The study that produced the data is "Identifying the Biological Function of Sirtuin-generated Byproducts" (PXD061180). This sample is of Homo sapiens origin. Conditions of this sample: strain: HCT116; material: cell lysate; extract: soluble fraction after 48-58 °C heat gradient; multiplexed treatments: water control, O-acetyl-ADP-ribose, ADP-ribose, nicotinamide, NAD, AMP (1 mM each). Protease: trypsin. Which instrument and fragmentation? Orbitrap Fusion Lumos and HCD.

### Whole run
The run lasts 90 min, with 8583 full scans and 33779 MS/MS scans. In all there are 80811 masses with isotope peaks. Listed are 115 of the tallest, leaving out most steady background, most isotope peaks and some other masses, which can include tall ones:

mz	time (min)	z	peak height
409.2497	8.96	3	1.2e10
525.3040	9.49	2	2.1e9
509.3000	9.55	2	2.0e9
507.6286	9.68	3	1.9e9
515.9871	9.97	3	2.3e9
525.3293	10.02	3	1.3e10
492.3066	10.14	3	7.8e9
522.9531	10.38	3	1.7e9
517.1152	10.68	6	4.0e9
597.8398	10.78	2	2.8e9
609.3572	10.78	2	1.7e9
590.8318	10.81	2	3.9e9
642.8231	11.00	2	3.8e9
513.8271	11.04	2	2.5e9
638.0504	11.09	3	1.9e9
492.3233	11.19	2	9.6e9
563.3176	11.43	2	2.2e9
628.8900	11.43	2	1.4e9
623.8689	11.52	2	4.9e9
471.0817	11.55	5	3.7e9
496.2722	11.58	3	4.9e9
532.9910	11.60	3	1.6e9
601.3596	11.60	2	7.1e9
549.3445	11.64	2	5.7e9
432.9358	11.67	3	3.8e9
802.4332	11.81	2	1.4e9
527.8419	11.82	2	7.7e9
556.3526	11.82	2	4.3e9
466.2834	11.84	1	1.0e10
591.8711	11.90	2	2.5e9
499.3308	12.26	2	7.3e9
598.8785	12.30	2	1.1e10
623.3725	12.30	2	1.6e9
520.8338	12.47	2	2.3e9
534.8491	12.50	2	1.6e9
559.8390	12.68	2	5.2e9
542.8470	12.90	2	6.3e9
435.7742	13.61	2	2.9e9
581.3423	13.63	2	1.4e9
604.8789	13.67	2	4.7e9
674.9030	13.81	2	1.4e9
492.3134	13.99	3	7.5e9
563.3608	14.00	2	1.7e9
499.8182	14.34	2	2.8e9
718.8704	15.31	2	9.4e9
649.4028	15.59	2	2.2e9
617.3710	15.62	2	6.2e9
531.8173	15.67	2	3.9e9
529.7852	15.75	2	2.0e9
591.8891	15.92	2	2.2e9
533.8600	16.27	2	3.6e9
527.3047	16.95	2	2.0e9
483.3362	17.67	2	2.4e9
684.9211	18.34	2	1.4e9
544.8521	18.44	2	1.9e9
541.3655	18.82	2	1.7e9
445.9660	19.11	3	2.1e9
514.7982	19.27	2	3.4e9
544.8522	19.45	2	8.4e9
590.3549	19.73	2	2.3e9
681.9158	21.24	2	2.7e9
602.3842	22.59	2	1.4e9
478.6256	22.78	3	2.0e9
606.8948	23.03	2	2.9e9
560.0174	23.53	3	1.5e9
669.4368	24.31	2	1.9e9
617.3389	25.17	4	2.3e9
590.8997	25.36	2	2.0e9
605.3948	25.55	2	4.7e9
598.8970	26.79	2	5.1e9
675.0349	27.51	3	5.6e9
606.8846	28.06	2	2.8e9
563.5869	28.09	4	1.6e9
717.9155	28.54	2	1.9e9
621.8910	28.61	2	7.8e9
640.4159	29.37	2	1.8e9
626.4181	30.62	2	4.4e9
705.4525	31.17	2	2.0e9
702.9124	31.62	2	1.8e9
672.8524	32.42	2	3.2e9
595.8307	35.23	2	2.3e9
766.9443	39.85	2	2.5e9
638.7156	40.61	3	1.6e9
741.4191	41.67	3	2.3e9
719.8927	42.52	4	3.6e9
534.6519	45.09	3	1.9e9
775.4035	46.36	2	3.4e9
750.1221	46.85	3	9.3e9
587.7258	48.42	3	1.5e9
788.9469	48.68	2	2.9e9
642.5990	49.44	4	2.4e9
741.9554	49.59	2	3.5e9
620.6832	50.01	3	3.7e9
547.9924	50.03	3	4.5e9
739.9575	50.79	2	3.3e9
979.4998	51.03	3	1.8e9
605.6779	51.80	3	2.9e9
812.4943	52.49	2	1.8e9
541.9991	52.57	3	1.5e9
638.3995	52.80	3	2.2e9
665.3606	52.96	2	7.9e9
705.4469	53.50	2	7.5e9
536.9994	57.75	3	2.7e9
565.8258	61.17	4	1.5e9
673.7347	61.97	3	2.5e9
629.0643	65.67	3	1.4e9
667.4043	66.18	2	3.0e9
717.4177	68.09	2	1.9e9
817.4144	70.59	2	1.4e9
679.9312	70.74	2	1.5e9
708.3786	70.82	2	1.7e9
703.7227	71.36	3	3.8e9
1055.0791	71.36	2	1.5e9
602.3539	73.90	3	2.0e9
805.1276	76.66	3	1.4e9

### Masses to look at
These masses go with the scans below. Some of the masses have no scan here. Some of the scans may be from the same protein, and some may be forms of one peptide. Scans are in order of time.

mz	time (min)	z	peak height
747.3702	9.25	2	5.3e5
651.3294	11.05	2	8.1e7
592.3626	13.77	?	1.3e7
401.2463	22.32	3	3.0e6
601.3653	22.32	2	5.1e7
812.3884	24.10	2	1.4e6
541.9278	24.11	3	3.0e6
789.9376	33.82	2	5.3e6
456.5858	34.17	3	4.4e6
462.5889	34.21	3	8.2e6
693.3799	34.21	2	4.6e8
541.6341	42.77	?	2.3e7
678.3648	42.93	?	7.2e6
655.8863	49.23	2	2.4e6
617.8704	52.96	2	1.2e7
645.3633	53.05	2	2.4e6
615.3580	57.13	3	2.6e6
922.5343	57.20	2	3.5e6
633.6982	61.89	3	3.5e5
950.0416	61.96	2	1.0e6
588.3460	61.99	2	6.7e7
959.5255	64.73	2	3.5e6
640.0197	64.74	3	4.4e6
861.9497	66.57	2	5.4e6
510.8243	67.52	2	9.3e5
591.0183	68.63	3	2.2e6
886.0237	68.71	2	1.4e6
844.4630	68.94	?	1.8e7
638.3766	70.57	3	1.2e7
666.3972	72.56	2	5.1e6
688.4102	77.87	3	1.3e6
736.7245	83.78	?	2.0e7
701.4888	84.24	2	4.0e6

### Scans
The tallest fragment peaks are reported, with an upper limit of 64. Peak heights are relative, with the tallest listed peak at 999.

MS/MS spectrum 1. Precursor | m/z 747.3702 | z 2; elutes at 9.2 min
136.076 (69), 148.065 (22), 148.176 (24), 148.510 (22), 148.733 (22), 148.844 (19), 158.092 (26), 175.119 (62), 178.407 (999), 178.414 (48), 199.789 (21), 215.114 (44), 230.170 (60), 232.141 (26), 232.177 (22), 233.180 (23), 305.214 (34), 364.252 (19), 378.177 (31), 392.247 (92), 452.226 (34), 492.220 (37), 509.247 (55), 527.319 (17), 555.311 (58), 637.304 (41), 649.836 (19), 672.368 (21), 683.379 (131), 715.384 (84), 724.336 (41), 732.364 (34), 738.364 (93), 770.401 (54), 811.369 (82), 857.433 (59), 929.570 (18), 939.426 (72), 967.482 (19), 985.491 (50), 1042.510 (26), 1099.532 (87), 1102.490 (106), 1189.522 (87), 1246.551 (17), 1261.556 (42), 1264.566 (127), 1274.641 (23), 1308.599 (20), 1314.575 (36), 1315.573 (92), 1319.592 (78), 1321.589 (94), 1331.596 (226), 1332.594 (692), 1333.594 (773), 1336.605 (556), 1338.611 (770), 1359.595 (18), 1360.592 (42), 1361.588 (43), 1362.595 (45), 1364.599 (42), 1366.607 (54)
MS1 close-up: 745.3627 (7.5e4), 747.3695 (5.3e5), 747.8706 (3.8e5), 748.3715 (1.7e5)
Annotation:
ion	m/z
y1 +R	175.12
y2 +G	232.14
y4 +GY	452.23
y5 +G	509.25
y6 +Q	637.30
y7 +S	724.34
y8 +S	811.37
y9 +Q	939.43
y10 +Y	1102.49
b1 +[TMTpro]-S	392.25
b2 +Y	555.31
b4 +QS	770.40
b5 +S	857.43
b6 +Q	985.49
b7 +G	1042.51
b8 +G	1099.53
y1-NH3	158.09
y2-NH3	215.11
y3-NH3	378.18
y5-NH3	492.22
b6-H2O	967.48
a1	364.25
a2	527.32
prec-H2O²⁺	738.36
imm. Y	136.08
intact tag	305.21
Hits:
* [TMTpro]-SYQSSQGGYGR	0.99

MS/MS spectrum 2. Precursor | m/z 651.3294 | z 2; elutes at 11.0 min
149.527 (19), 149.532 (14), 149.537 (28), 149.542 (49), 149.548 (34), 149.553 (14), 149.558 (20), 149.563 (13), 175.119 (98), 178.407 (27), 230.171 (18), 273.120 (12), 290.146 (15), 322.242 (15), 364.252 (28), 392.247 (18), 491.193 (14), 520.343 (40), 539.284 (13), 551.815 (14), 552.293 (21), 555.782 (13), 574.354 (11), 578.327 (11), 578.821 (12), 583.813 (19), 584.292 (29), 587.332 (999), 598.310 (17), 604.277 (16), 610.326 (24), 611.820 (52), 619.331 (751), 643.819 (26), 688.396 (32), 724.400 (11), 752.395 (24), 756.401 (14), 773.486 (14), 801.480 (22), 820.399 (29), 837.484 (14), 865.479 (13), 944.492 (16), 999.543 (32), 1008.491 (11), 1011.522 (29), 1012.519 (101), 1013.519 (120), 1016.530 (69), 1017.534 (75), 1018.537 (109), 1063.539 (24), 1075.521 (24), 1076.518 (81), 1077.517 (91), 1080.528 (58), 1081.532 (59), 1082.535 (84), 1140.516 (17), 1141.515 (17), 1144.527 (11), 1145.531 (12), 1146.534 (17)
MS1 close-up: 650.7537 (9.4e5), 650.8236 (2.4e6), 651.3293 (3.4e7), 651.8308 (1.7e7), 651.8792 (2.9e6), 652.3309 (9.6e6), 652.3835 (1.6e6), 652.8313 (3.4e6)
Annotation:
ion	m/z
y1 +R	175.12
y2 +D	290.15
b1 +[TMTpro]-S	392.25
b2 +M[Oxidation]	539.28
b4 +VN	752.40
b5 +L	865.48
b6 +M[Oxidation]	1012.52
y2-NH3	273.12
b3-CH4SO	574.35
b4-CH4SO	688.40
b5-CH4SO	801.48
b7-CH4SO	1063.54
a1	364.25
a4	724.40
a5	837.48
prec-CH4SO²⁺	619.33
b6 isotope	1013.52
Hits:
* [TMTpro]-SM[Oxidation]VNLM[Oxidation]DR	0.90

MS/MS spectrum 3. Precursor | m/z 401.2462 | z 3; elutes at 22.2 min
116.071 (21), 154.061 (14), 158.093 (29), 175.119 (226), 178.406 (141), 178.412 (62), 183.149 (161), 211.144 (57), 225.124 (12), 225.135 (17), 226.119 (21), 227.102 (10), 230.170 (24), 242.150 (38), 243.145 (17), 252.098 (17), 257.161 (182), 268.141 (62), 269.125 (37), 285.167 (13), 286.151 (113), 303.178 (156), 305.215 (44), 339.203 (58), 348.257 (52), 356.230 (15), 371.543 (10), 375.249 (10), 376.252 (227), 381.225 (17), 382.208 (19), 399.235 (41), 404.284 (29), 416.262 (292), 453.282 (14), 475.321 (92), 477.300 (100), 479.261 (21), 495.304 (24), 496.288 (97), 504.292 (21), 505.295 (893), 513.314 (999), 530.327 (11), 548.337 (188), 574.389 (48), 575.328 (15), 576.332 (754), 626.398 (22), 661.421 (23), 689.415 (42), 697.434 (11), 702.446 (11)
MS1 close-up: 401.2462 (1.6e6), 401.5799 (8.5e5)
Annotation:
ion	m/z
y1 +R	175.12
y2 +Q	303.18
y3 +L	416.26
y4 +P	513.31
y4²⁺	257.16
y5 +L	626.40
y6 +A	697.43
b1 +[TMTpro]-A	376.25
b2 +E	505.30
b3 +A	576.33
b4 +L	689.42
y1-NH3	158.09
y2-H2O	285.17
y2-NH3	286.15
y3-NH3	399.24
y4-H2O	495.30
y4-NH3	496.29
a1	348.26
a2	477.30
a3	548.34
a4	661.42
LP-CO internal	183.15
LP internal	211.14
LQ internal	242.15
PLQ internal	339.20
intact tag	305.22
Hits:
* [TMTpro]-AEALPLQR	0.99

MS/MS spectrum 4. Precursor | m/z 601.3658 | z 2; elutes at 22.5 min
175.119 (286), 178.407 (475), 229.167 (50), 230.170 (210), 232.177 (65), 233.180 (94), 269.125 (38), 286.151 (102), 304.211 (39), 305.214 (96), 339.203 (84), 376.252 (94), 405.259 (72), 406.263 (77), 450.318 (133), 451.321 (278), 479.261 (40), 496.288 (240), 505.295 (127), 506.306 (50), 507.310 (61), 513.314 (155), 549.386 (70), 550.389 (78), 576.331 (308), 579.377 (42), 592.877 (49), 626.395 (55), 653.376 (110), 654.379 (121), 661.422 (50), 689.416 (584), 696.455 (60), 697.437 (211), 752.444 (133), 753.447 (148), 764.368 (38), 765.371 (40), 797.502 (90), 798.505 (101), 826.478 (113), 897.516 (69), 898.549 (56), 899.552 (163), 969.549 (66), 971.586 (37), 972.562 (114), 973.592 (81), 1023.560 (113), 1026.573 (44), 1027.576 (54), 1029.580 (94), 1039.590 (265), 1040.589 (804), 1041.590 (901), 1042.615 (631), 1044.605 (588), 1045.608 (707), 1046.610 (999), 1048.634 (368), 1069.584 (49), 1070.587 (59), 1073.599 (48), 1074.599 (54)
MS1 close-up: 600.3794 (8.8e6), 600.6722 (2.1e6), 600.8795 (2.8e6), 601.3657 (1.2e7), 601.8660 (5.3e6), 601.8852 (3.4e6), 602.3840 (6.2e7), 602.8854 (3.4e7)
Same neutral mass as scan 3, in a different charge state and at about the same time. Shared peaks include scan 3's b1, b2, b3, b4, y1, y4, y5 and y6.
Annotation:
ion	m/z
y1 +R	175.12
y4 +PLQ	513.31
y5 +L	626.40
y6 +A	697.44
y7 +E	826.48
b1 +[TMTpro]-A	376.25
b2 +E	505.30
b3 +A	576.33
b4 +L	689.42
b6 +PL	899.55
y2-NH3	286.15
y4-NH3	496.29
a4	661.42
PLQ internal	339.20
intact tag	305.21
Hits:
* [TMTpro]-AEALPLQR	0.99

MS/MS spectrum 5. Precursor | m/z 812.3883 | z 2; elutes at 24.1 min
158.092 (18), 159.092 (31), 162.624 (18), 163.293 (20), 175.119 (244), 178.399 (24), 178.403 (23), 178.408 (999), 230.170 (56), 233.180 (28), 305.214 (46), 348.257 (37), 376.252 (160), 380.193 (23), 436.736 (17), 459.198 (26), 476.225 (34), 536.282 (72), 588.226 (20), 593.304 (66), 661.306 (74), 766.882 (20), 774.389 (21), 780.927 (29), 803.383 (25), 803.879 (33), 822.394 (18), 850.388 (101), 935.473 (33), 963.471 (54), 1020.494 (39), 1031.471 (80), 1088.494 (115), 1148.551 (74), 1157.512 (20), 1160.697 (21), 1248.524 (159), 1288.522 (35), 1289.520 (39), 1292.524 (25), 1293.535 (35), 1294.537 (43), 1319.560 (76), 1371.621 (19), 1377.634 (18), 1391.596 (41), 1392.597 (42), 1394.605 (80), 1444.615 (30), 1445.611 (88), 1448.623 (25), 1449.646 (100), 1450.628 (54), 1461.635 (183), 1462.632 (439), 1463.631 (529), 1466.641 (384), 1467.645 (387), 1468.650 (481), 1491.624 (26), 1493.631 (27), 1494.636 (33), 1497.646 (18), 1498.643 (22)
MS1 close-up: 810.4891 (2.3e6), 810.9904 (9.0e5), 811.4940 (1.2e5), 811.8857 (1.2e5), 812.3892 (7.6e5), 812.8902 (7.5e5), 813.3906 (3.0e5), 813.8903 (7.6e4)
Annotation:
ion	m/z
y1 +R	175.12
y3 +WD	476.23
y5 +GQ	661.31
y6 +I	774.39
y8 +PC[Carbamidomethyl]	1031.47
y9 +G	1088.49
y10 +C[Carbamidomethyl]	1248.52
b1 +[TMTpro]-A	376.25
b2 +C[Carbamidomethyl]	536.28
b3 +G	593.30
b5 +PC[Carbamidomethyl]	850.39
b6 +I	963.47
b7 +G	1020.49
b8 +Q	1148.55
b10 +WD	1449.65
y1-NH3	158.09
y3-NH3	459.20
a1	348.26
a5	822.39
a6	935.47
prec-H2O²⁺	803.38
prec-NH3²⁺	803.88
imm. W	159.09
intact tag	305.21
Hits:
* [TMTpro]-AC[Carbamidomethyl]GPC[Carbamidomethyl]IGQWDR	0.99

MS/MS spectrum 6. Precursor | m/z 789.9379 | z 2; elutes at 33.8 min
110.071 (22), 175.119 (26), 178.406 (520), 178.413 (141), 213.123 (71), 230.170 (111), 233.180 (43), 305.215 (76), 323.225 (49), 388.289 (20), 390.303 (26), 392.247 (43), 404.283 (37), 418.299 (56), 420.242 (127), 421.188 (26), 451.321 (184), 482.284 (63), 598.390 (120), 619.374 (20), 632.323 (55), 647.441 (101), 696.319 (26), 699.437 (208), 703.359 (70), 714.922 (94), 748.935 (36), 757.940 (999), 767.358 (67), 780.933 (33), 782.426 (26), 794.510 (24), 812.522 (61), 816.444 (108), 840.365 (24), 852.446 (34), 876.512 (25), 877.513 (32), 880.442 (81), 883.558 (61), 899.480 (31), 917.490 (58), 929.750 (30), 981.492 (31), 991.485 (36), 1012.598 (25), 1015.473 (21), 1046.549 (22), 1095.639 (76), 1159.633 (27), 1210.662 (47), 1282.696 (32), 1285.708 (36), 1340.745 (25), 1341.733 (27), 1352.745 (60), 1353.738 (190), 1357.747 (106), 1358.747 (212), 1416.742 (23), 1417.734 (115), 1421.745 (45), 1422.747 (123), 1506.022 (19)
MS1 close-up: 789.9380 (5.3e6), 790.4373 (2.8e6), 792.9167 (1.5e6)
Annotation:
ion	m/z
y1 +K[TMTpro]	451.32
y2 +F	598.39
y3 +T	699.44
y4 +I	812.52
y5 +A	883.56
y6 +E	1012.60
y7 +M[Oxidation]	1159.63
b1 +[TMTpro]-D	420.24
b3 +M[Oxidation]E	696.32
b4 +A	767.36
b5 +I	880.44
b6 +T	981.49
y4-H2O	794.51
y7-CH4SO	1095.64
b3-CH4SO	632.32
b4-CH4SO	703.36
b5-CH4SO	816.44
b6-CH4SO	917.49
a1	392.25
a5	852.45
prec-CH4SO²⁺	757.94
prec-H2O²⁺	780.93
intact tag	305.22
Hits:
* [TMTpro]-DM[Oxidation]EAITFK[TMTpro]	0.99

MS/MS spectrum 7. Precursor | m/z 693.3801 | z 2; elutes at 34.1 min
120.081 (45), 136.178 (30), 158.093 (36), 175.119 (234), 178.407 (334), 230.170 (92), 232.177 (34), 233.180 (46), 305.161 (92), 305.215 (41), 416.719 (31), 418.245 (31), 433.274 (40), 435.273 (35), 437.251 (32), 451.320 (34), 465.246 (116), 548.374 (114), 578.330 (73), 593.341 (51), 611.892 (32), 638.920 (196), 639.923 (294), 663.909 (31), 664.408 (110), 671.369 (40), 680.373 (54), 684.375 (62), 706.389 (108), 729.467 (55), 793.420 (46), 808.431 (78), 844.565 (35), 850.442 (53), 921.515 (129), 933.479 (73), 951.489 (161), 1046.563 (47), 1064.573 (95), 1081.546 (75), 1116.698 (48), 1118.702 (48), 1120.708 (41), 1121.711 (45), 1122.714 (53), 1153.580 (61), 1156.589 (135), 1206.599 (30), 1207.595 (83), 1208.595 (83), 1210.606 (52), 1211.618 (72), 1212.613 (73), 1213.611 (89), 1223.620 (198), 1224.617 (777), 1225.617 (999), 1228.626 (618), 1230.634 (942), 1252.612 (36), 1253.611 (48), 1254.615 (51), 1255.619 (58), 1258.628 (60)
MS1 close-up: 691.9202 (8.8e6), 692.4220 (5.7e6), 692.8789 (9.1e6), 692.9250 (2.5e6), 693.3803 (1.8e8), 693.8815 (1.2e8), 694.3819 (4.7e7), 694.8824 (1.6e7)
Annotation:
ion	m/z
y1 +R	175.12
y3 +LF	435.27
y5 +GT	593.34
y6 +S	680.37
y7 +Q	808.43
y8 +L	921.52
b1 +[TMTpro]-C[Carbamidomethyl]	465.25
b2 +L	578.33
b3 +Q	706.39
b4 +S	793.42
b5 +G	850.44
b6 +T	951.49
b7 +L	1064.57
y1-NH3	158.09
y2-NH3	305.16
y3-NH3	418.25
b6-H2O	933.48
b7-H2O	1046.56
a1	437.25
prec-H2O²⁺	684.38
imm. F	120.08
intact tag	305.22
Hits:
* [TMTpro]-C[Carbamidomethyl]LQSGTLFR	0.99

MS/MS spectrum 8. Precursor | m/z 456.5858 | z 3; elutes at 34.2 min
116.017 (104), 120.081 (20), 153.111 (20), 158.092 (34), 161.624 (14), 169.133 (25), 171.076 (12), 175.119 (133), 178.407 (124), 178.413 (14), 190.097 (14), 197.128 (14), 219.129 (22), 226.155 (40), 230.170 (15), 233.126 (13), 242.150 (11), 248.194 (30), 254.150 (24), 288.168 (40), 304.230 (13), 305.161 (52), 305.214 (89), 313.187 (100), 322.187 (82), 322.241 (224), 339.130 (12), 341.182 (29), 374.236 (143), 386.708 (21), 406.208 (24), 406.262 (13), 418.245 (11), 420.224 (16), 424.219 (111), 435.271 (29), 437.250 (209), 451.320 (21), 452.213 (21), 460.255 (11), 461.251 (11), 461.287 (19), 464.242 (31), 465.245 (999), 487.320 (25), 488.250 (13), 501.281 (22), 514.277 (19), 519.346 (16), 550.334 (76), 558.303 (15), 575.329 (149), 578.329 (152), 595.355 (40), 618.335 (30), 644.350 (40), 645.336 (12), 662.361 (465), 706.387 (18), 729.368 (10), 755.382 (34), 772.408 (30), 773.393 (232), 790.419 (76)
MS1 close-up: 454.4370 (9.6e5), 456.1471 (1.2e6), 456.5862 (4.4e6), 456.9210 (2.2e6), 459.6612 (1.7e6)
Compared with scan 7, this peptide measures about 18.01 Da lighter. The peaks in common include scan 7's b1, b2, b3, y1 and y3. Moved by the same mass: that scan's y5 to 575.33, y6 to 662.36, y7 to 790.42.
Annotation:
ion	m/z
y1 +R	175.12
y2 +F	322.19
y3 +L	435.27
y5 +GT[Dehydrated]	575.33
y5²⁺	288.17
y6 +S	662.36
y7 +Q	790.42
b1 +[TMTpro]-C[Carbamidomethyl]	465.25
b2 +L	578.33
b3 +Q	706.39
y1-NH3	158.09
y2-NH3	305.16
y3-NH3	418.25
y4-NH3	501.28
y5-NH3	558.30
y6-H2O	644.35
y6-NH3	645.34
y7-H2O	772.41
y7-NH3	773.39
y7-H2O²⁺	386.71
a1	437.25
a2	550.33
T[Dehydrated]L-CO internal	169.13
T[Dehydrated]L internal	197.13
LQ internal	242.15
GT[Dehydrated]L internal	254.15
SGT[Dehydrated]L internal	341.18
imm. F	120.08
intact tag	305.21
Hits:
* [TMTpro]-C[Carbamidomethyl]LQSGT[Dehydrated]LFR	0.90

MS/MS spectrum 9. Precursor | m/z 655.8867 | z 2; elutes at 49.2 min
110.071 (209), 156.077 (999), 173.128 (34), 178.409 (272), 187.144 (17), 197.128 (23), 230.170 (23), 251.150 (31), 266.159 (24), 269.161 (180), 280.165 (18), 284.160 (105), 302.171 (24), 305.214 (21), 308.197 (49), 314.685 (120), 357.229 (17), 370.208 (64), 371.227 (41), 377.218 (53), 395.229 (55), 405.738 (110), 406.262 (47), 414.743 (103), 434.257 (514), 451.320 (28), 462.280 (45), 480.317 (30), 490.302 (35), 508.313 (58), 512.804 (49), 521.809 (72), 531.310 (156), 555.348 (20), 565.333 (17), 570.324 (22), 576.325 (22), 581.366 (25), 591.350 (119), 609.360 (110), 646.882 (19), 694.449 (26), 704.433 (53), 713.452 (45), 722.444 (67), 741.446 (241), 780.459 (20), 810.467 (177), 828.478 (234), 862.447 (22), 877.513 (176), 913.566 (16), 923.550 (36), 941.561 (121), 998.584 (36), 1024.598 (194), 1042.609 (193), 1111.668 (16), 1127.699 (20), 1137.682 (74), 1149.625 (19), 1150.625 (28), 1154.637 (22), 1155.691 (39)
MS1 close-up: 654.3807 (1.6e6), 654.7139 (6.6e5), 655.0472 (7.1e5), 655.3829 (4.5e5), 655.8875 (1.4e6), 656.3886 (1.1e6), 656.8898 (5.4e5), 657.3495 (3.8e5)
Annotation:
ion	m/z
y1 +H	156.08
y2 +I	269.16
y3 +T	370.21
y5 +SL	570.32
y7 +PL	780.46
y8 +P	877.51
b1 +[TMTpro]-E	434.26
b2 +P	531.31
b4 +PL	741.45
b5 +S	828.48
b6 +L	941.56
b7 +T	1042.61
b8 +I	1155.69
y2-H2O	251.15
b5-H2O	810.47
b6-H2O	923.55
b7-H2O	1024.60
b8-H2O	1137.68
a1	406.26
a4	713.45
a6	913.57
a8	1127.70
prec-H2O²⁺	646.88
SLT-H2O internal	284.16
SLT internal	302.17
PPL internal	308.20
PPLS internal	395.23
PPLSL internal	508.31
PPLSLT internal	609.36
imm. H	110.07
intact tag	305.21
Hits:
* [TMTpro]-EPPLSLTIH	0.99

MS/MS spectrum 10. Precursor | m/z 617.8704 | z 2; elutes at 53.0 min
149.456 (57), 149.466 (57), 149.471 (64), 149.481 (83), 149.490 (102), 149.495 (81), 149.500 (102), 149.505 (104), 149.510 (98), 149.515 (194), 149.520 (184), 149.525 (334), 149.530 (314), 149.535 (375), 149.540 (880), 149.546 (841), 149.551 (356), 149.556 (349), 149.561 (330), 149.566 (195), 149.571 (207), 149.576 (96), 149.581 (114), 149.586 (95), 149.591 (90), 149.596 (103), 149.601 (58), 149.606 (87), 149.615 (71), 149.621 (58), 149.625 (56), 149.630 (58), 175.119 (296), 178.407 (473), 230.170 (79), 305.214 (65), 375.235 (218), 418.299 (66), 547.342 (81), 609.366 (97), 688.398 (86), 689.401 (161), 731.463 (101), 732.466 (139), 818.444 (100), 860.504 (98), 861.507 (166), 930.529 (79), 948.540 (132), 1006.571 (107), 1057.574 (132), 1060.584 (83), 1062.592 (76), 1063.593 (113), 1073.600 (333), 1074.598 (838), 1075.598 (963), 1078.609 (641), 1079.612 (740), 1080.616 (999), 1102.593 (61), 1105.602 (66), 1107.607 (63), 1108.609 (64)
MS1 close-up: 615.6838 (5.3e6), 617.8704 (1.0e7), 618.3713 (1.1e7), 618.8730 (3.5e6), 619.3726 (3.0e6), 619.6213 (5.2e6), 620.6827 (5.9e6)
Annotation:
ion	m/z
y1 +R	175.12
y3 +SL	375.24
y6 +ALE	688.40
b1 +[TMTpro]-L	418.30
b2 +E	547.34
b4 +AL	731.46
b5 +E	860.50
intact tag	305.21
Hits:
* [TMTpro]-LEALESLR	0.90

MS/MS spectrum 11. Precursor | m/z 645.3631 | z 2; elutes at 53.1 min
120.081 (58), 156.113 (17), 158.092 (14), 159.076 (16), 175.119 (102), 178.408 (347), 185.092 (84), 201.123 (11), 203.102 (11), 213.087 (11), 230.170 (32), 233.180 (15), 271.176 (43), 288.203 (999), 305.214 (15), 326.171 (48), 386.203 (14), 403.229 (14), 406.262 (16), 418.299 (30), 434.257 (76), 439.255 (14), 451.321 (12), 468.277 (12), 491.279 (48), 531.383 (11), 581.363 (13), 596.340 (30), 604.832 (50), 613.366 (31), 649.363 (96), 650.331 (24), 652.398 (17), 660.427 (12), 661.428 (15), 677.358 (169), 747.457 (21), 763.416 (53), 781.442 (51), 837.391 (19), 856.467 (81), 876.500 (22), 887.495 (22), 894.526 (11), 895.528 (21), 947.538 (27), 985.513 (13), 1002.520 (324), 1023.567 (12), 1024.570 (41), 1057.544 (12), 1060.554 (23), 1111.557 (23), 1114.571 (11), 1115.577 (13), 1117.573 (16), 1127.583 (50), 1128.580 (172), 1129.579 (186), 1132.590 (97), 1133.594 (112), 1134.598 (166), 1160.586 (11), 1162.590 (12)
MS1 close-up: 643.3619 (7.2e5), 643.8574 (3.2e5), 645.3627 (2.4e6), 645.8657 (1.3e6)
Annotation:
ion	m/z
y1 +R	175.12
y2 +I	288.20
y3 +D	403.23
y5 +PL	613.37
y7 +GW	856.47
b1 +[TMTpro]-E	434.26
b2 +G	491.28
b3 +W	677.36
b5 +PL	887.50
b6 +D	1002.52
y1-NH3	158.09
y2-NH3	271.18
y3-NH3	386.20
y5-NH3	596.34
y6-H2O	781.44
a1	406.26
a3	649.36
PLD internal	326.17
PLDI internal	439.26
intact tag	305.21
Hits:
* [TMTpro]-EGWPLDIR	0.99

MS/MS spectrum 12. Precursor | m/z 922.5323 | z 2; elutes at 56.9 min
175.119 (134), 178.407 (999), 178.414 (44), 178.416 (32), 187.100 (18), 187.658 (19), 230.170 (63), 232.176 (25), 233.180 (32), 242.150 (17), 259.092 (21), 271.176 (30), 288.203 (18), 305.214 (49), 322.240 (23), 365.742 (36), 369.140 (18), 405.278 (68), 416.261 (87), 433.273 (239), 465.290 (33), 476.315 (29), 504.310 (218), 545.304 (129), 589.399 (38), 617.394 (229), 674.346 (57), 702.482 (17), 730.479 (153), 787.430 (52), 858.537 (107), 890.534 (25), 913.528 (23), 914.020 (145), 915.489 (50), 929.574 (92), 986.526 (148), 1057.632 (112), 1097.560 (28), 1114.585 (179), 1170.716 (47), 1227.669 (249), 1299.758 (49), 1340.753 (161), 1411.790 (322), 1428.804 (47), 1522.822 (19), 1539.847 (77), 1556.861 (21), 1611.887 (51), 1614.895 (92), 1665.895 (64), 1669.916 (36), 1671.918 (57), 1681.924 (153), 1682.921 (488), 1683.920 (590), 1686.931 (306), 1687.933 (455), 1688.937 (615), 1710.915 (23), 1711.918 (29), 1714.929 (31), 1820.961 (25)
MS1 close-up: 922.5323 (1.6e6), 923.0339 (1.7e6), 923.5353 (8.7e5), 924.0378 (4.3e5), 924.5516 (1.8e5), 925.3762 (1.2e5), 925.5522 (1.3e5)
Annotation:
ion	m/z
y1 +R	175.12
y2 +L	288.20
y3 +Q	416.26
y4 +E	545.30
y5 +E	674.35
y6 +L	787.43
y7 +Q	915.49
y8 +A	986.53
y9 +Q	1114.59
y10 +L	1227.67
y11 +L	1340.75
y12 +A	1411.79
b1 +[TMTpro]-Q	433.27
b2 +A	504.31
b3 +L	617.39
b4 +L	730.48
b5 +Q	858.54
b6 +A	929.57
b7 +Q	1057.63
b8 +L	1170.72
b9 +E	1299.76
b10 +E	1428.80
b11 +Q	1556.86
y2-NH3	271.18
y9-NH3	1097.56
a1	405.28
a2	476.32
a3	589.40
a4	702.48
prec-H2O²⁺	913.53
prec-NH3²⁺	914.02
LQ internal	242.15
EE internal	259.09
intact tag	305.21
Hits:
* [TMTpro]-QALLQAQLEEQLR	0.99

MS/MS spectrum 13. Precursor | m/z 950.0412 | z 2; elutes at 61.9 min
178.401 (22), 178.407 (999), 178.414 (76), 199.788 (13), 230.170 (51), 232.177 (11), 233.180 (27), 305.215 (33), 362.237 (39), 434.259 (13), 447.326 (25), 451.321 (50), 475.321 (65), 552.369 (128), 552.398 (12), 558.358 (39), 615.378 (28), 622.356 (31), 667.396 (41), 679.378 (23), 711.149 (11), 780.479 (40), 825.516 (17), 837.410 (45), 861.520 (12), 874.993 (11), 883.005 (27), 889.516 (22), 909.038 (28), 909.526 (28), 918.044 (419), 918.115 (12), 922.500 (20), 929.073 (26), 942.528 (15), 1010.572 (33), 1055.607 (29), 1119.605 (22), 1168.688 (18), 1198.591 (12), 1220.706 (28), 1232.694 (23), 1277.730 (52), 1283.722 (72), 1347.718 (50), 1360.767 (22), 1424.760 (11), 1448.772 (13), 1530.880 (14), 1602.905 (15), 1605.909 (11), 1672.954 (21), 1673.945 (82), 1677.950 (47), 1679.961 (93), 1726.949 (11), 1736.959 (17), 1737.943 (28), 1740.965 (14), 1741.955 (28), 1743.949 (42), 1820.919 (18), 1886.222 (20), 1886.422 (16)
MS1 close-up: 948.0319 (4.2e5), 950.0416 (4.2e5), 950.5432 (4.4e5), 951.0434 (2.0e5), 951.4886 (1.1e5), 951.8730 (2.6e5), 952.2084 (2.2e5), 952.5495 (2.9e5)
Annotation:
ion	m/z
y1 +K[TMTpro]	451.32
y2 +T	552.37
y3 +D	667.40
y4 +L	780.48
y5 +E	909.53
y6 +T	1010.57
y8 +PL	1220.71
y9 +G	1277.73
y10 +M[Oxidation]	1424.76
b1 +[TMTpro]-G	362.24
b2 +L	475.32
b3 +M[Oxidation]	622.36
b4 +G	679.38
b6 +PL	889.52
b8 +TE	1119.61
b9 +L	1232.69
b10 +D	1347.72
b11 +T	1448.77
y10-CH4SO	1360.77
b3-CH4SO	558.36
b4-CH4SO	615.38
b6-CH4SO	825.52
b8-CH4SO	1055.61
b9-CH4SO	1168.69
b10-CH4SO	1283.72
a2	447.33
a6	861.52
prec-CH4SO²⁺	918.04
intact tag	305.22
Hits:
* [TMTpro]-GLM[Oxidation]GPLTELDTK[TMTpro]	0.99

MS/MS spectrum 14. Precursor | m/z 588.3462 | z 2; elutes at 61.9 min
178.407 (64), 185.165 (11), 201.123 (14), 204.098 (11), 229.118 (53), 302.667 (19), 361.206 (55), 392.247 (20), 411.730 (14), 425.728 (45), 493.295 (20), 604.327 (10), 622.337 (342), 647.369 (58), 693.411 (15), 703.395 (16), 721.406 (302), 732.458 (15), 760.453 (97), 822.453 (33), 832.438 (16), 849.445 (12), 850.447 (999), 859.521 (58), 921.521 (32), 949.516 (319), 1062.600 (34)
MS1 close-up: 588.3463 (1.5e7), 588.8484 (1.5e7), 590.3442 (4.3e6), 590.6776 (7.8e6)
Annotation:
ion	m/z
y2 +AN	204.10
b4	647.37
b5 +I	760.45
b6 +V	859.52
a1	392.25
a5	732.46
Hits:
* [TMTpro]-DLGGIVLAN	0.65

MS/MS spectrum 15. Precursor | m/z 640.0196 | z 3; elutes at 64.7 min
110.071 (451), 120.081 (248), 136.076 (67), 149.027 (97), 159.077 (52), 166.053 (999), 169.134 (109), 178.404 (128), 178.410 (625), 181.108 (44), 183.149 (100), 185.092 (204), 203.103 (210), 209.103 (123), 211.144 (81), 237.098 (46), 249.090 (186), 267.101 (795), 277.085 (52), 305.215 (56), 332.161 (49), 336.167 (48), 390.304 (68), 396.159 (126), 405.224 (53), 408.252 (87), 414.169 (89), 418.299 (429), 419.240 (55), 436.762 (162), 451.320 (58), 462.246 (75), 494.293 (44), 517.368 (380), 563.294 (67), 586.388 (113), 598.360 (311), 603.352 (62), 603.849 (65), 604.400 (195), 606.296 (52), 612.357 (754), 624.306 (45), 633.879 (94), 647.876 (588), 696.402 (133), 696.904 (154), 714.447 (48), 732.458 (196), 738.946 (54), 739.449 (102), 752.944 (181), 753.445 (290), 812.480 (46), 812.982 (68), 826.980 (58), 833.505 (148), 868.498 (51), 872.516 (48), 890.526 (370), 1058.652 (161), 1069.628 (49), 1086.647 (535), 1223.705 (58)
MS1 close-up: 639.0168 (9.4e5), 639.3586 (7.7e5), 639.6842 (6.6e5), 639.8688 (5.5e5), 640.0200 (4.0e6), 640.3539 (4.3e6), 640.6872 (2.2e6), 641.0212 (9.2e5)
Annotation:
ion	m/z
y1 +M[Oxidation]	166.05
y2 +T	267.10
y3 +F	414.17
y5 +PI	624.31
b1 +[TMTpro]-L	418.30
b2 +V	517.37
b3 +S	604.40
b4 +Q	732.46
b5 +T	833.51
b6 +G	890.53
b8 +PV	1086.65
b9 +H	1223.71
b9²⁺	612.36
b10²⁺ +A	647.88
b11²⁺ +P	696.40
b12²⁺ +I	752.94
y2-CH4SO	203.10
y2-H2O	249.09
y3-H2O	396.16
y5-H2O	606.30
b3-H2O	586.39
b4-H2O	714.45
b6-H2O	872.52
b8-NH3	1069.63
b9-H2O²⁺	603.35
b9-NH3²⁺	603.85
a1	390.30
a8	1058.65
TG internal	159.08
HA-CO internal	181.11
PI-CO internal	183.15
HA internal	209.10
PI internal	211.14
PVHA internal	405.22
HAPI internal	419.24
imm. H	110.07
imm. F	120.08
intact tag	305.22
b11²⁺ isotope	696.90
b12²⁺ isotope	753.45
Hits:
* [TMTpro]-LVSQTGPVHAPIFTM[Oxidation]	0.99

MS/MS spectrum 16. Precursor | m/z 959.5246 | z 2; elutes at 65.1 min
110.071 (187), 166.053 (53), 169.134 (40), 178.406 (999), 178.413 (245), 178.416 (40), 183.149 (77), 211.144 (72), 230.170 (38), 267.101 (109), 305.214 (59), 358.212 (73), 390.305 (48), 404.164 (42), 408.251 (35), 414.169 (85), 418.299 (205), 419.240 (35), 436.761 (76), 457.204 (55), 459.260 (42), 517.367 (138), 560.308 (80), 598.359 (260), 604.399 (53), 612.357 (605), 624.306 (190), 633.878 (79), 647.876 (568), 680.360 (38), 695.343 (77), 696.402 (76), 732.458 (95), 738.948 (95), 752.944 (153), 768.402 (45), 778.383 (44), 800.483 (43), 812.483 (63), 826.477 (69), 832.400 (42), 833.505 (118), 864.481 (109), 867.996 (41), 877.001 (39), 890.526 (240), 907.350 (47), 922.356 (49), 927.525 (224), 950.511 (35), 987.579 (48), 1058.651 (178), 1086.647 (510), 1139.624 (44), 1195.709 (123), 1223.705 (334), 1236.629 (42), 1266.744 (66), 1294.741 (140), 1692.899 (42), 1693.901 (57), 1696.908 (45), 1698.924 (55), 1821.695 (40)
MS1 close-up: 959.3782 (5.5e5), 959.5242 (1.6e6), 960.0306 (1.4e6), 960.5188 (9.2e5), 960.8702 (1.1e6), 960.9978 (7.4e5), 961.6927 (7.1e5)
Same neutral mass as scan 15, in a different charge state and at about the same time. Shared peaks include that scan's b9²⁺, b10²⁺, b11²⁺, b12²⁺, y1, y2, y3 and y5.
Annotation:
ion	m/z
y1 +M[Oxidation]	166.05
y2 +T	267.10
y3 +F	414.17
y5 +PI	624.31
y6 +A	695.34
y7 +H	832.40
b1 +[TMTpro]-L	418.30
b2 +V	517.37
b3 +S	604.40
b4 +Q	732.46
b5 +T	833.51
b6 +G	890.53
b7 +P	987.58
b8 +V	1086.65
b9 +H	1223.71
b9²⁺	612.36
b10 +A	1294.74
b10²⁺	647.88
b11²⁺ +P	696.40
b12²⁺ +I	752.94
b13²⁺ +F	826.48
b14²⁺ +T	877.00
y5-CH4SO	560.31
y7-CH4SO	768.40
b14-H2O²⁺	868.00
a1	390.31
a8	1058.65
a9	1195.71
a10	1266.74
prec-CH4SO²⁺	927.53
prec-H2O²⁺	950.51
PI-CO internal	183.15
PI internal	211.14
PIF internal	358.21
HAPI internal	419.24
PIFT internal	459.26
imm. H	110.07
intact tag	305.21
Hits:
* [TMTpro]-LVSQTGPVHAPIFTM[Oxidation]	0.99

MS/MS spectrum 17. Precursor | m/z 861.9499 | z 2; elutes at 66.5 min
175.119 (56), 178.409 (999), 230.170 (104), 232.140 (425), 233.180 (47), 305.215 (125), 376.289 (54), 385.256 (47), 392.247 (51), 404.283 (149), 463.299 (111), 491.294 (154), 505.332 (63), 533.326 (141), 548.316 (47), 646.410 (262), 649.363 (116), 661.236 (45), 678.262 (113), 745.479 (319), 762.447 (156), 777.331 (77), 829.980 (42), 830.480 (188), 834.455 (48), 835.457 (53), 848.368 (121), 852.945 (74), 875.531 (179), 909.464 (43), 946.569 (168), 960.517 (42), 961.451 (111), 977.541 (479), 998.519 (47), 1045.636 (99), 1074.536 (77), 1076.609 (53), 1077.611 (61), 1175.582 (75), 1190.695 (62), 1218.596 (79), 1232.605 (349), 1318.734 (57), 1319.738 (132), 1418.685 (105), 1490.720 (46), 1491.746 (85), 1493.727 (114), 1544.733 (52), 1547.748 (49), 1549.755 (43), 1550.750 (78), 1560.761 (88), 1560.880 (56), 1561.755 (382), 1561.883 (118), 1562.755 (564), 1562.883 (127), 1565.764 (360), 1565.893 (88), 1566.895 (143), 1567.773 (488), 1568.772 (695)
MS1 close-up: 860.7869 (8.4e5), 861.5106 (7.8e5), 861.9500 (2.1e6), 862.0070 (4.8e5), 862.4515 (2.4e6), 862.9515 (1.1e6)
Annotation:
ion	m/z
y1 +R	175.12
y2 +G	232.14
y6	678.26
y7 +V	777.33
y8 +A	848.37
y9 +L	961.45
y10 +L	1074.54
y11 +T	1175.58
y12 +G	1232.61
b1 +[TMTpro]-W	491.29
b2 +G	548.32
b3 +T	649.36
b4 +L	762.45
b5 +L	875.53
b6 +A	946.57
b7 +V	1045.64
b11	1491.75
y6-NH3	661.24
a1	463.30
prec-H2O²⁺	852.95
intact tag	305.22
Hits:
* [TMTpro]-WGTLLAVGC[Carbamidomethyl]NDGR	0.99
Probably co-isolated: [TMTpro]-VELVPPTPAEIPR, 2+, precursor 861.51. Ions: y3 385.26, b2 533.33, b3 646.41, b4 745.48, y9 977.54, y10 1076.61, y12 1318.73

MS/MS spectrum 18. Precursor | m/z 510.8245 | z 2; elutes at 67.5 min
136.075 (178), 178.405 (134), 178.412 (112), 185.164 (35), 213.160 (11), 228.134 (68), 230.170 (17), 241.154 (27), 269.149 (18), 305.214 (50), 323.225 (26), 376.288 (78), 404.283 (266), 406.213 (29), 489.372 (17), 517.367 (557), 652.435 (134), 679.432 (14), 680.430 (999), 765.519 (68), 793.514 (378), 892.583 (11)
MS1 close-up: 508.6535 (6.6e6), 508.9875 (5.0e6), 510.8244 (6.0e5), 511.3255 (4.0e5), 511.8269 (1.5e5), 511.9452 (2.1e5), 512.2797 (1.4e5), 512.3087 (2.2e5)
Annotation: none made
Hits: unidentified

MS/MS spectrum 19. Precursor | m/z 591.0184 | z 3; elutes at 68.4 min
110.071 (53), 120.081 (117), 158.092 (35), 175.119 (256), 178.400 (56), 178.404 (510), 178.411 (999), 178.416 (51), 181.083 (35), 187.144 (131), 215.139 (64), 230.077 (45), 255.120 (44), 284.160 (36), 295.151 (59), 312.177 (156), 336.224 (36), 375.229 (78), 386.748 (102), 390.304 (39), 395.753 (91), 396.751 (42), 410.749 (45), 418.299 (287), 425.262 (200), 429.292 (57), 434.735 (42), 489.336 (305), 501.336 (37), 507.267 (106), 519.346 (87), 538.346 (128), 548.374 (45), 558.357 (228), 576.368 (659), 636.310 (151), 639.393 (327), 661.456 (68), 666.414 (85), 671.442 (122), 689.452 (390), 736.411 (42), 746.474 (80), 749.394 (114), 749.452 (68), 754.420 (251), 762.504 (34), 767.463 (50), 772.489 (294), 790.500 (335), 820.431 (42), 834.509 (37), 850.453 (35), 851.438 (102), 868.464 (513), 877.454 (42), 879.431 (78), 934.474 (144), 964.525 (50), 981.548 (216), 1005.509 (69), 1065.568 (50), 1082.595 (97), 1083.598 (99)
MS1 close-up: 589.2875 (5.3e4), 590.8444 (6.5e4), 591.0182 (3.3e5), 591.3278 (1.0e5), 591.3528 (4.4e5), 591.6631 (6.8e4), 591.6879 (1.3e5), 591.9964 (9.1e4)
Annotation:
ion	m/z
y1 +R	175.12
y2 +H	312.18
y3 +L	425.26
y4 +L	538.35
y5 +T	639.39
y6 +D	754.42
y7 +N	868.46
y7²⁺	434.74
y8 +L	981.55
y9 +T	1082.60
b1 +[TMTpro]-I	418.30
b2 +A	489.34
b3 +S	576.37
b4 +L	689.45
b5 +T	790.50
y1-NH3	158.09
y2-NH3	295.15
y6-H2O	736.41
y7-H2O	850.45
y7-NH3	851.44
y8-NH3	964.53
y9-NH3	1065.57
b3-H2O	558.36
b4-H2O	671.44
b5-H2O	772.49
a1	390.30
a3	548.37
a4	661.46
a5	762.50
LT-CO internal	187.14
LT internal	215.14
ND internal	230.08
imm. H	110.07
y9 isotope	1083.60
Hits:
* [TMTpro]-IASLTLNDTLLHR	0.99

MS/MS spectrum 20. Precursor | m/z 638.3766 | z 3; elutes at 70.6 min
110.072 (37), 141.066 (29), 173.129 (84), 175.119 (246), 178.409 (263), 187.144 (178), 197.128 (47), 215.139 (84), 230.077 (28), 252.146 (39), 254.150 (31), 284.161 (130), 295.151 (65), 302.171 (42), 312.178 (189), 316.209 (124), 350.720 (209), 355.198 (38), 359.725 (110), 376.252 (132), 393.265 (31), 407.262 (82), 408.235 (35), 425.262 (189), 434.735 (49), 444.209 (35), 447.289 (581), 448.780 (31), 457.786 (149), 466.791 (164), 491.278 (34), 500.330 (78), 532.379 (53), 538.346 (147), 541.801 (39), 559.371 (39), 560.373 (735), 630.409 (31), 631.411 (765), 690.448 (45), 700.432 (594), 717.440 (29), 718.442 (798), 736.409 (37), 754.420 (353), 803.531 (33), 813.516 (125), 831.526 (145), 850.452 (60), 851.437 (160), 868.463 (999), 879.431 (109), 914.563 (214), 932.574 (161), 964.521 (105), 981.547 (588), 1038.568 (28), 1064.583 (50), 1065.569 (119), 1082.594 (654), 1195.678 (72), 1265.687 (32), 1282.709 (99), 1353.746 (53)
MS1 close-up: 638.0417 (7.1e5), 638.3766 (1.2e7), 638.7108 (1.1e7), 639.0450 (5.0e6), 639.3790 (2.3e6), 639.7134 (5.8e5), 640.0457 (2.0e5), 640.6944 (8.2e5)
Relative to scan 19, this peptide measures about 142.07 Da heavier. Shared peaks include that scan's y2, y3, y4, y6, y7, y7²⁺, y8 and y9. Shifted by that mass: scan 19's b1 to 560.37 (b3 here), b2 to 631.41 (b4 here), b3 to 718.44 (b5 here), b4 to 831.53 (b6 here), b5 to 932.57 (b7 here).
Annotation:
ion	m/z
y1 +R	175.12
y2 +H	312.18
y3 +L	425.26
y4 +L	538.35
y6 +DT	754.42
y7 +N	868.46
y7²⁺	434.74
y8 +L	981.55
y8²⁺	491.28
y9 +T	1082.59
y9²⁺	541.80
y10 +L	1195.68
y11 +S	1282.71
y12 +A	1353.75
b1 +[TMTpro]-A	376.25
b2 +A	447.29
b3 +I	560.37
b4 +A	631.41
b5 +S	718.44
b6 +L	831.53
b7 +T	932.57
y2-NH3	295.15
y3-NH3	408.24
y6-H2O	736.41
y7-H2O	850.45
y7-NH3	851.44
y8-NH3	964.52
y9-H2O	1064.58
y9-NH3	1065.57
y11-NH3	1265.69
b5-H2O	700.43
b6-H2O	813.52
b7-H2O	914.56
a3	532.38
a5	690.45
a6	803.53
LT-CO internal	187.14
LT-H2O internal	197.13
LT internal	215.14
ND internal	230.08
SLT-H2O internal	284.16
SLT internal	302.17
TLND internal	444.21
imm. H	110.07
Hits:
* [TMTpro]-AAIASLTLNDTLLHR	0.99

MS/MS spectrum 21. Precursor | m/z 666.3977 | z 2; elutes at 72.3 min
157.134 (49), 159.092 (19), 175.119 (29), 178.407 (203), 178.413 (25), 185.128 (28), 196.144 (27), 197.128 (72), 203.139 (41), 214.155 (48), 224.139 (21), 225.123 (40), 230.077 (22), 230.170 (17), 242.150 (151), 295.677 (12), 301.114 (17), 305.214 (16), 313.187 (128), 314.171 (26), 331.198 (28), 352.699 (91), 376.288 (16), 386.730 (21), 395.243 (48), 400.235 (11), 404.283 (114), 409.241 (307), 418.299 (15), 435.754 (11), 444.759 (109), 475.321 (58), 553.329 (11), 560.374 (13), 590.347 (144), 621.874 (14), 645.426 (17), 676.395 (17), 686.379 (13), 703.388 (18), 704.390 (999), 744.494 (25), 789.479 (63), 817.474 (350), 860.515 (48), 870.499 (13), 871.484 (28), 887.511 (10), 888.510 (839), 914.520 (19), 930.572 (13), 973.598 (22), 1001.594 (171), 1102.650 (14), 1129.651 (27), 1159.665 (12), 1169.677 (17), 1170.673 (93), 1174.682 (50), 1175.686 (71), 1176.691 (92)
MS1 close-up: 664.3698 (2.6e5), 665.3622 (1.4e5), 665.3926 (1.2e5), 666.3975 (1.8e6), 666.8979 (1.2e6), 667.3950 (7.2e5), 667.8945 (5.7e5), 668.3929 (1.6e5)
Annotation:
ion	m/z
y2 +LA	203.14
y3 +Q	331.20
b1 +[TMTpro]-V	404.28
b2 +A	475.32
b3 +D	590.35
b4 +N	704.39
b5 +L	817.47
b6 +A	888.51
b7 +I	1001.59
b8 +Q	1129.65
y2-H2O	185.13
y3-H2O	313.19
y3-NH3	314.17
b4-H2O	686.38
b6-H2O	870.50
b6-NH3	871.48
a1	376.29
a4	676.40
a5	789.48
a6	860.52
a7	973.60
IQ-CO internal	214.16
DN internal	230.08
IQ internal	242.15
ADN internal	301.11
intact tag	305.21
Hits:
* [TMTpro]-VADNLAIQLA	0.99

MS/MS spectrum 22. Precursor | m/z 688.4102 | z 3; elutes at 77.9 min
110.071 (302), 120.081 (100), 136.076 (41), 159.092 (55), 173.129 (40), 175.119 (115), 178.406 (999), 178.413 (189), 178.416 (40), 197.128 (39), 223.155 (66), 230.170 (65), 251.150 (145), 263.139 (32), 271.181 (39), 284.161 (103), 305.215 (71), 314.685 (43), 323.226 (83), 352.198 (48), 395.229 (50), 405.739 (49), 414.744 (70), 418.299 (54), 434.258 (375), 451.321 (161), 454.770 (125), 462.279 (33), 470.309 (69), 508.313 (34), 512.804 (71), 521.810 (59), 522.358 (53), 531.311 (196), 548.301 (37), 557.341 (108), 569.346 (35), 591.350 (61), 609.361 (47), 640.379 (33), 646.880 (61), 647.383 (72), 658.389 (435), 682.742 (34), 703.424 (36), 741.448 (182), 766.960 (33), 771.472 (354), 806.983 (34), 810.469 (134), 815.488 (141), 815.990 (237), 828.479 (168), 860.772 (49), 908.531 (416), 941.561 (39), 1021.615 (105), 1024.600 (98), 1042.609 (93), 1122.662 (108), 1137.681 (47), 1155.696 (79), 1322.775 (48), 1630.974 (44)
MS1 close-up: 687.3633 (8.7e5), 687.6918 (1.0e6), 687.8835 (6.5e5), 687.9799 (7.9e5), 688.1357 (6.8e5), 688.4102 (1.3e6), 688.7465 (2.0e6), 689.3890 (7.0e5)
Against scan 9, this peptide measures about 752.45 Da heavier. Recurring here: scan 9's b1, b2, b4, b5, b6, b7 and b8. Moved by the same mass: that scan's y1 to 908.53 (y8 here), y2 to 1021.62 (y9 here), y3 to 1122.66 (y10 here), y5 to 1322.78 (y12 here).
Annotation:
ion	m/z
y1 +R	175.12
y4 +PVV	470.31
y5 +S	557.34
y6 +T	658.39
y7 +L	771.47
y8 +H	908.53
y8²⁺	454.77
y9 +I	1021.62
y10 +T	1122.66
y12 +SL	1322.78
y14²⁺ +PL	766.96
y15²⁺ +P	815.49
b1 +[TMTpro]-E	434.26
b2 +P	531.31
b4 +PL	741.45
b5 +S	828.48
b6 +L	941.56
b7 +T	1042.61
b8 +I	1155.70
b9²⁺ +H	646.88
b10²⁺ +L	703.42
y6-H2O	640.38
b5-H2O	810.47
b7-H2O	1024.60
b8-H2O	1137.68
prec-NH3³⁺	682.74
PV internal	197.13
IH-CO internal	223.16
IH internal	251.15
SPV internal	284.16
TIH internal	352.20
PPLS internal	395.23
PPLSL internal	508.31
PPLSLT internal	609.36
imm. H	110.07
intact tag	305.22
b9²⁺ isotope	647.38
y15²⁺ isotope	815.99
Hits:
* [TMTpro]-EPPLSLTIHLTSPVVR	0.99

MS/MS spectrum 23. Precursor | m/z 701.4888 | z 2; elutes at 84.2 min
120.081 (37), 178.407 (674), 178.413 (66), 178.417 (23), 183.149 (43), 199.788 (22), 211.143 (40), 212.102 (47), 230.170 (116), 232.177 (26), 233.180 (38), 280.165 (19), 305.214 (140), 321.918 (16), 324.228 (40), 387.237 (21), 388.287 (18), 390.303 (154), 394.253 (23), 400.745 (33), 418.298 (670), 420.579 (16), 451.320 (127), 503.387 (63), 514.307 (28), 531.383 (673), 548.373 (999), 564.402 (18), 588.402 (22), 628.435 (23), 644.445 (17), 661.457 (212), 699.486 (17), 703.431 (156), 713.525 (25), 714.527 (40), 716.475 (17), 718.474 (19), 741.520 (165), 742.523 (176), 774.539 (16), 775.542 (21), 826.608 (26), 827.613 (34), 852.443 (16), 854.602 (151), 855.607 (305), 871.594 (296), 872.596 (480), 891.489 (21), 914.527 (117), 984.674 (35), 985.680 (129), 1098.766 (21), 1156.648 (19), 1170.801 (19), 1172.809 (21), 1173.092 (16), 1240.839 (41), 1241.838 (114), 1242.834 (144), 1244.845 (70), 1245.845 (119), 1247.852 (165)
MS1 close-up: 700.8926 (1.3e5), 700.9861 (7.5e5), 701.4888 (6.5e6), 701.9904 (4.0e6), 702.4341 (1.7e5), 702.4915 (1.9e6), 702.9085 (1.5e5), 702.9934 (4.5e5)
Annotation:
ion	m/z
y1 +K[TMTpro]	451.32
y2 +I	564.40
y3 +P	661.46
y5 +LP	871.59
y6 +I	984.67
b1 +[TMTpro]-L	418.30
b2 +I	531.38
b4 +LP	741.52
a1	390.30
a2	503.39
a4	713.53
ILP internal	324.23
intact tag	305.21
Hits:
* [TMTpro]-LILPPIK[TMTpro]	0.30
* [TMTpro]-LIPIPIK[TMTpro]	0.10
* [TMTpro]-LIIPPIK[TMTpro]	0.05

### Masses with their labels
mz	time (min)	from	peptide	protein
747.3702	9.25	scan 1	[TMTpro]-SYQSSQGGYGR	ILF3
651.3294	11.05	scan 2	[TMTpro]-SM[Oxidation]VNLM[Oxidation]DR	CAPN1
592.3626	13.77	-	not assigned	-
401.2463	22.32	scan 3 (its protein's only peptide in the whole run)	[TMTpro]-AEALPLQR	ITGA6 (rests on one peptide)
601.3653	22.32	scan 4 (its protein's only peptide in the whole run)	[TMTpro]-AEALPLQR	ITGA6 (rests on one peptide)
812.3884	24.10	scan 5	[TMTpro]-AC[Carbamidomethyl]GPC[Carbamidomethyl]IGQWDR	ACO2
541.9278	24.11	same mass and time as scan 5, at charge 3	[TMTpro]-AC[Carbamidomethyl]GPC[Carbamidomethyl]IGQWDR	ACO2
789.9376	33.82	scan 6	[TMTpro]-DM[Oxidation]EAITFK[TMTpro]	CAPN1
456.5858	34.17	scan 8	[TMTpro]-C[Carbamidomethyl]LQSGT[Dehydrated]LFR	CAPN1
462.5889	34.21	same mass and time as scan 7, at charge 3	[TMTpro]-C[Carbamidomethyl]LQSGTLFR	CAPN1
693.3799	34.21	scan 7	[TMTpro]-C[Carbamidomethyl]LQSGTLFR	CAPN1
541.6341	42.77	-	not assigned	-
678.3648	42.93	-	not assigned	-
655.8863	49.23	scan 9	[TMTpro]-EPPLSLTIH	ILF3
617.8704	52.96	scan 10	[TMTpro]-LEALESLR	CROCC
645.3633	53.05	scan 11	[TMTpro]-EGWPLDIR	ACO2
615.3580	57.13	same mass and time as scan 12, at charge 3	[TMTpro]-QALLQAQLEEQLR	CROCC
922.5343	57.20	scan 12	[TMTpro]-QALLQAQLEEQLR	CROCC
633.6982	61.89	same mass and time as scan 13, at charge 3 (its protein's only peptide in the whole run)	[TMTpro]-GLM[Oxidation]GPLTELDTK[TMTpro]	TADA3 (rests on one peptide)
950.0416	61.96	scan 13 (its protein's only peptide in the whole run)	[TMTpro]-GLM[Oxidation]GPLTELDTK[TMTpro]	TADA3 (rests on one peptide)
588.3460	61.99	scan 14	[TMTpro]-DLGGIVLAN (uncertain)	ACO2, if the peptide is right
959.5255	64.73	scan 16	[TMTpro]-LVSQTGPVHAPIFTM[Oxidation]	ILF3
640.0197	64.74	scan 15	[TMTpro]-LVSQTGPVHAPIFTM[Oxidation]	ILF3
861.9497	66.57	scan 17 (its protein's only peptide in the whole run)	[TMTpro]-WGTLLAVGC[Carbamidomethyl]NDGR	RBBP5 (rests on one peptide)
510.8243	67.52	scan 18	not assigned	-
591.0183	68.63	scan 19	[TMTpro]-IASLTLNDTLLHR	CAPN1
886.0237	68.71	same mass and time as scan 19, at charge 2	[TMTpro]-IASLTLNDTLLHR	CAPN1
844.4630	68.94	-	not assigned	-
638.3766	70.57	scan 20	[TMTpro]-AAIASLTLNDTLLHR	CAPN1
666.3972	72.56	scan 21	[TMTpro]-VADNLAIQLA	ILF3
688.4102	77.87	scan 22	[TMTpro]-EPPLSLTIHLTSPVVR	ILF3
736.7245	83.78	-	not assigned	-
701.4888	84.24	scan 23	[TMTpro]-LILPPIK[TMTpro] (only a guess)	PDK2 (or a close relative), if the peptide is right

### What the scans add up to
- Scans 1, 9, 15, 16, 21 and 22: 5 peptides of Interleukin enhancer-binding factor 3 (ILF3, Q12906). These scans cover residues 128-137, 162-177, 420-434 and 873-883 of its 894 residues.
- Scans 2, 6, 7, 8, 19 and 20: 5 peptides of Calpain-1 catalytic subunit (CAPN1, P07384). These scans cover residues 49-57, 119-133, 259-266 and 592-599 of its 714 residues.
- Scans 5 and 11: 2 peptides of Aconitate hydratase, mitochondrial (ACO2, Q99798). These scans cover residues 371-378 and 447-457 of its 780 residues. Scan 14 may belong here too.
- Scans 10 and 12: 2 peptides of Rootletin (CROCC, Q5TZA2). These scans cover residues 360-372 and 427-434 of its 2017 residues.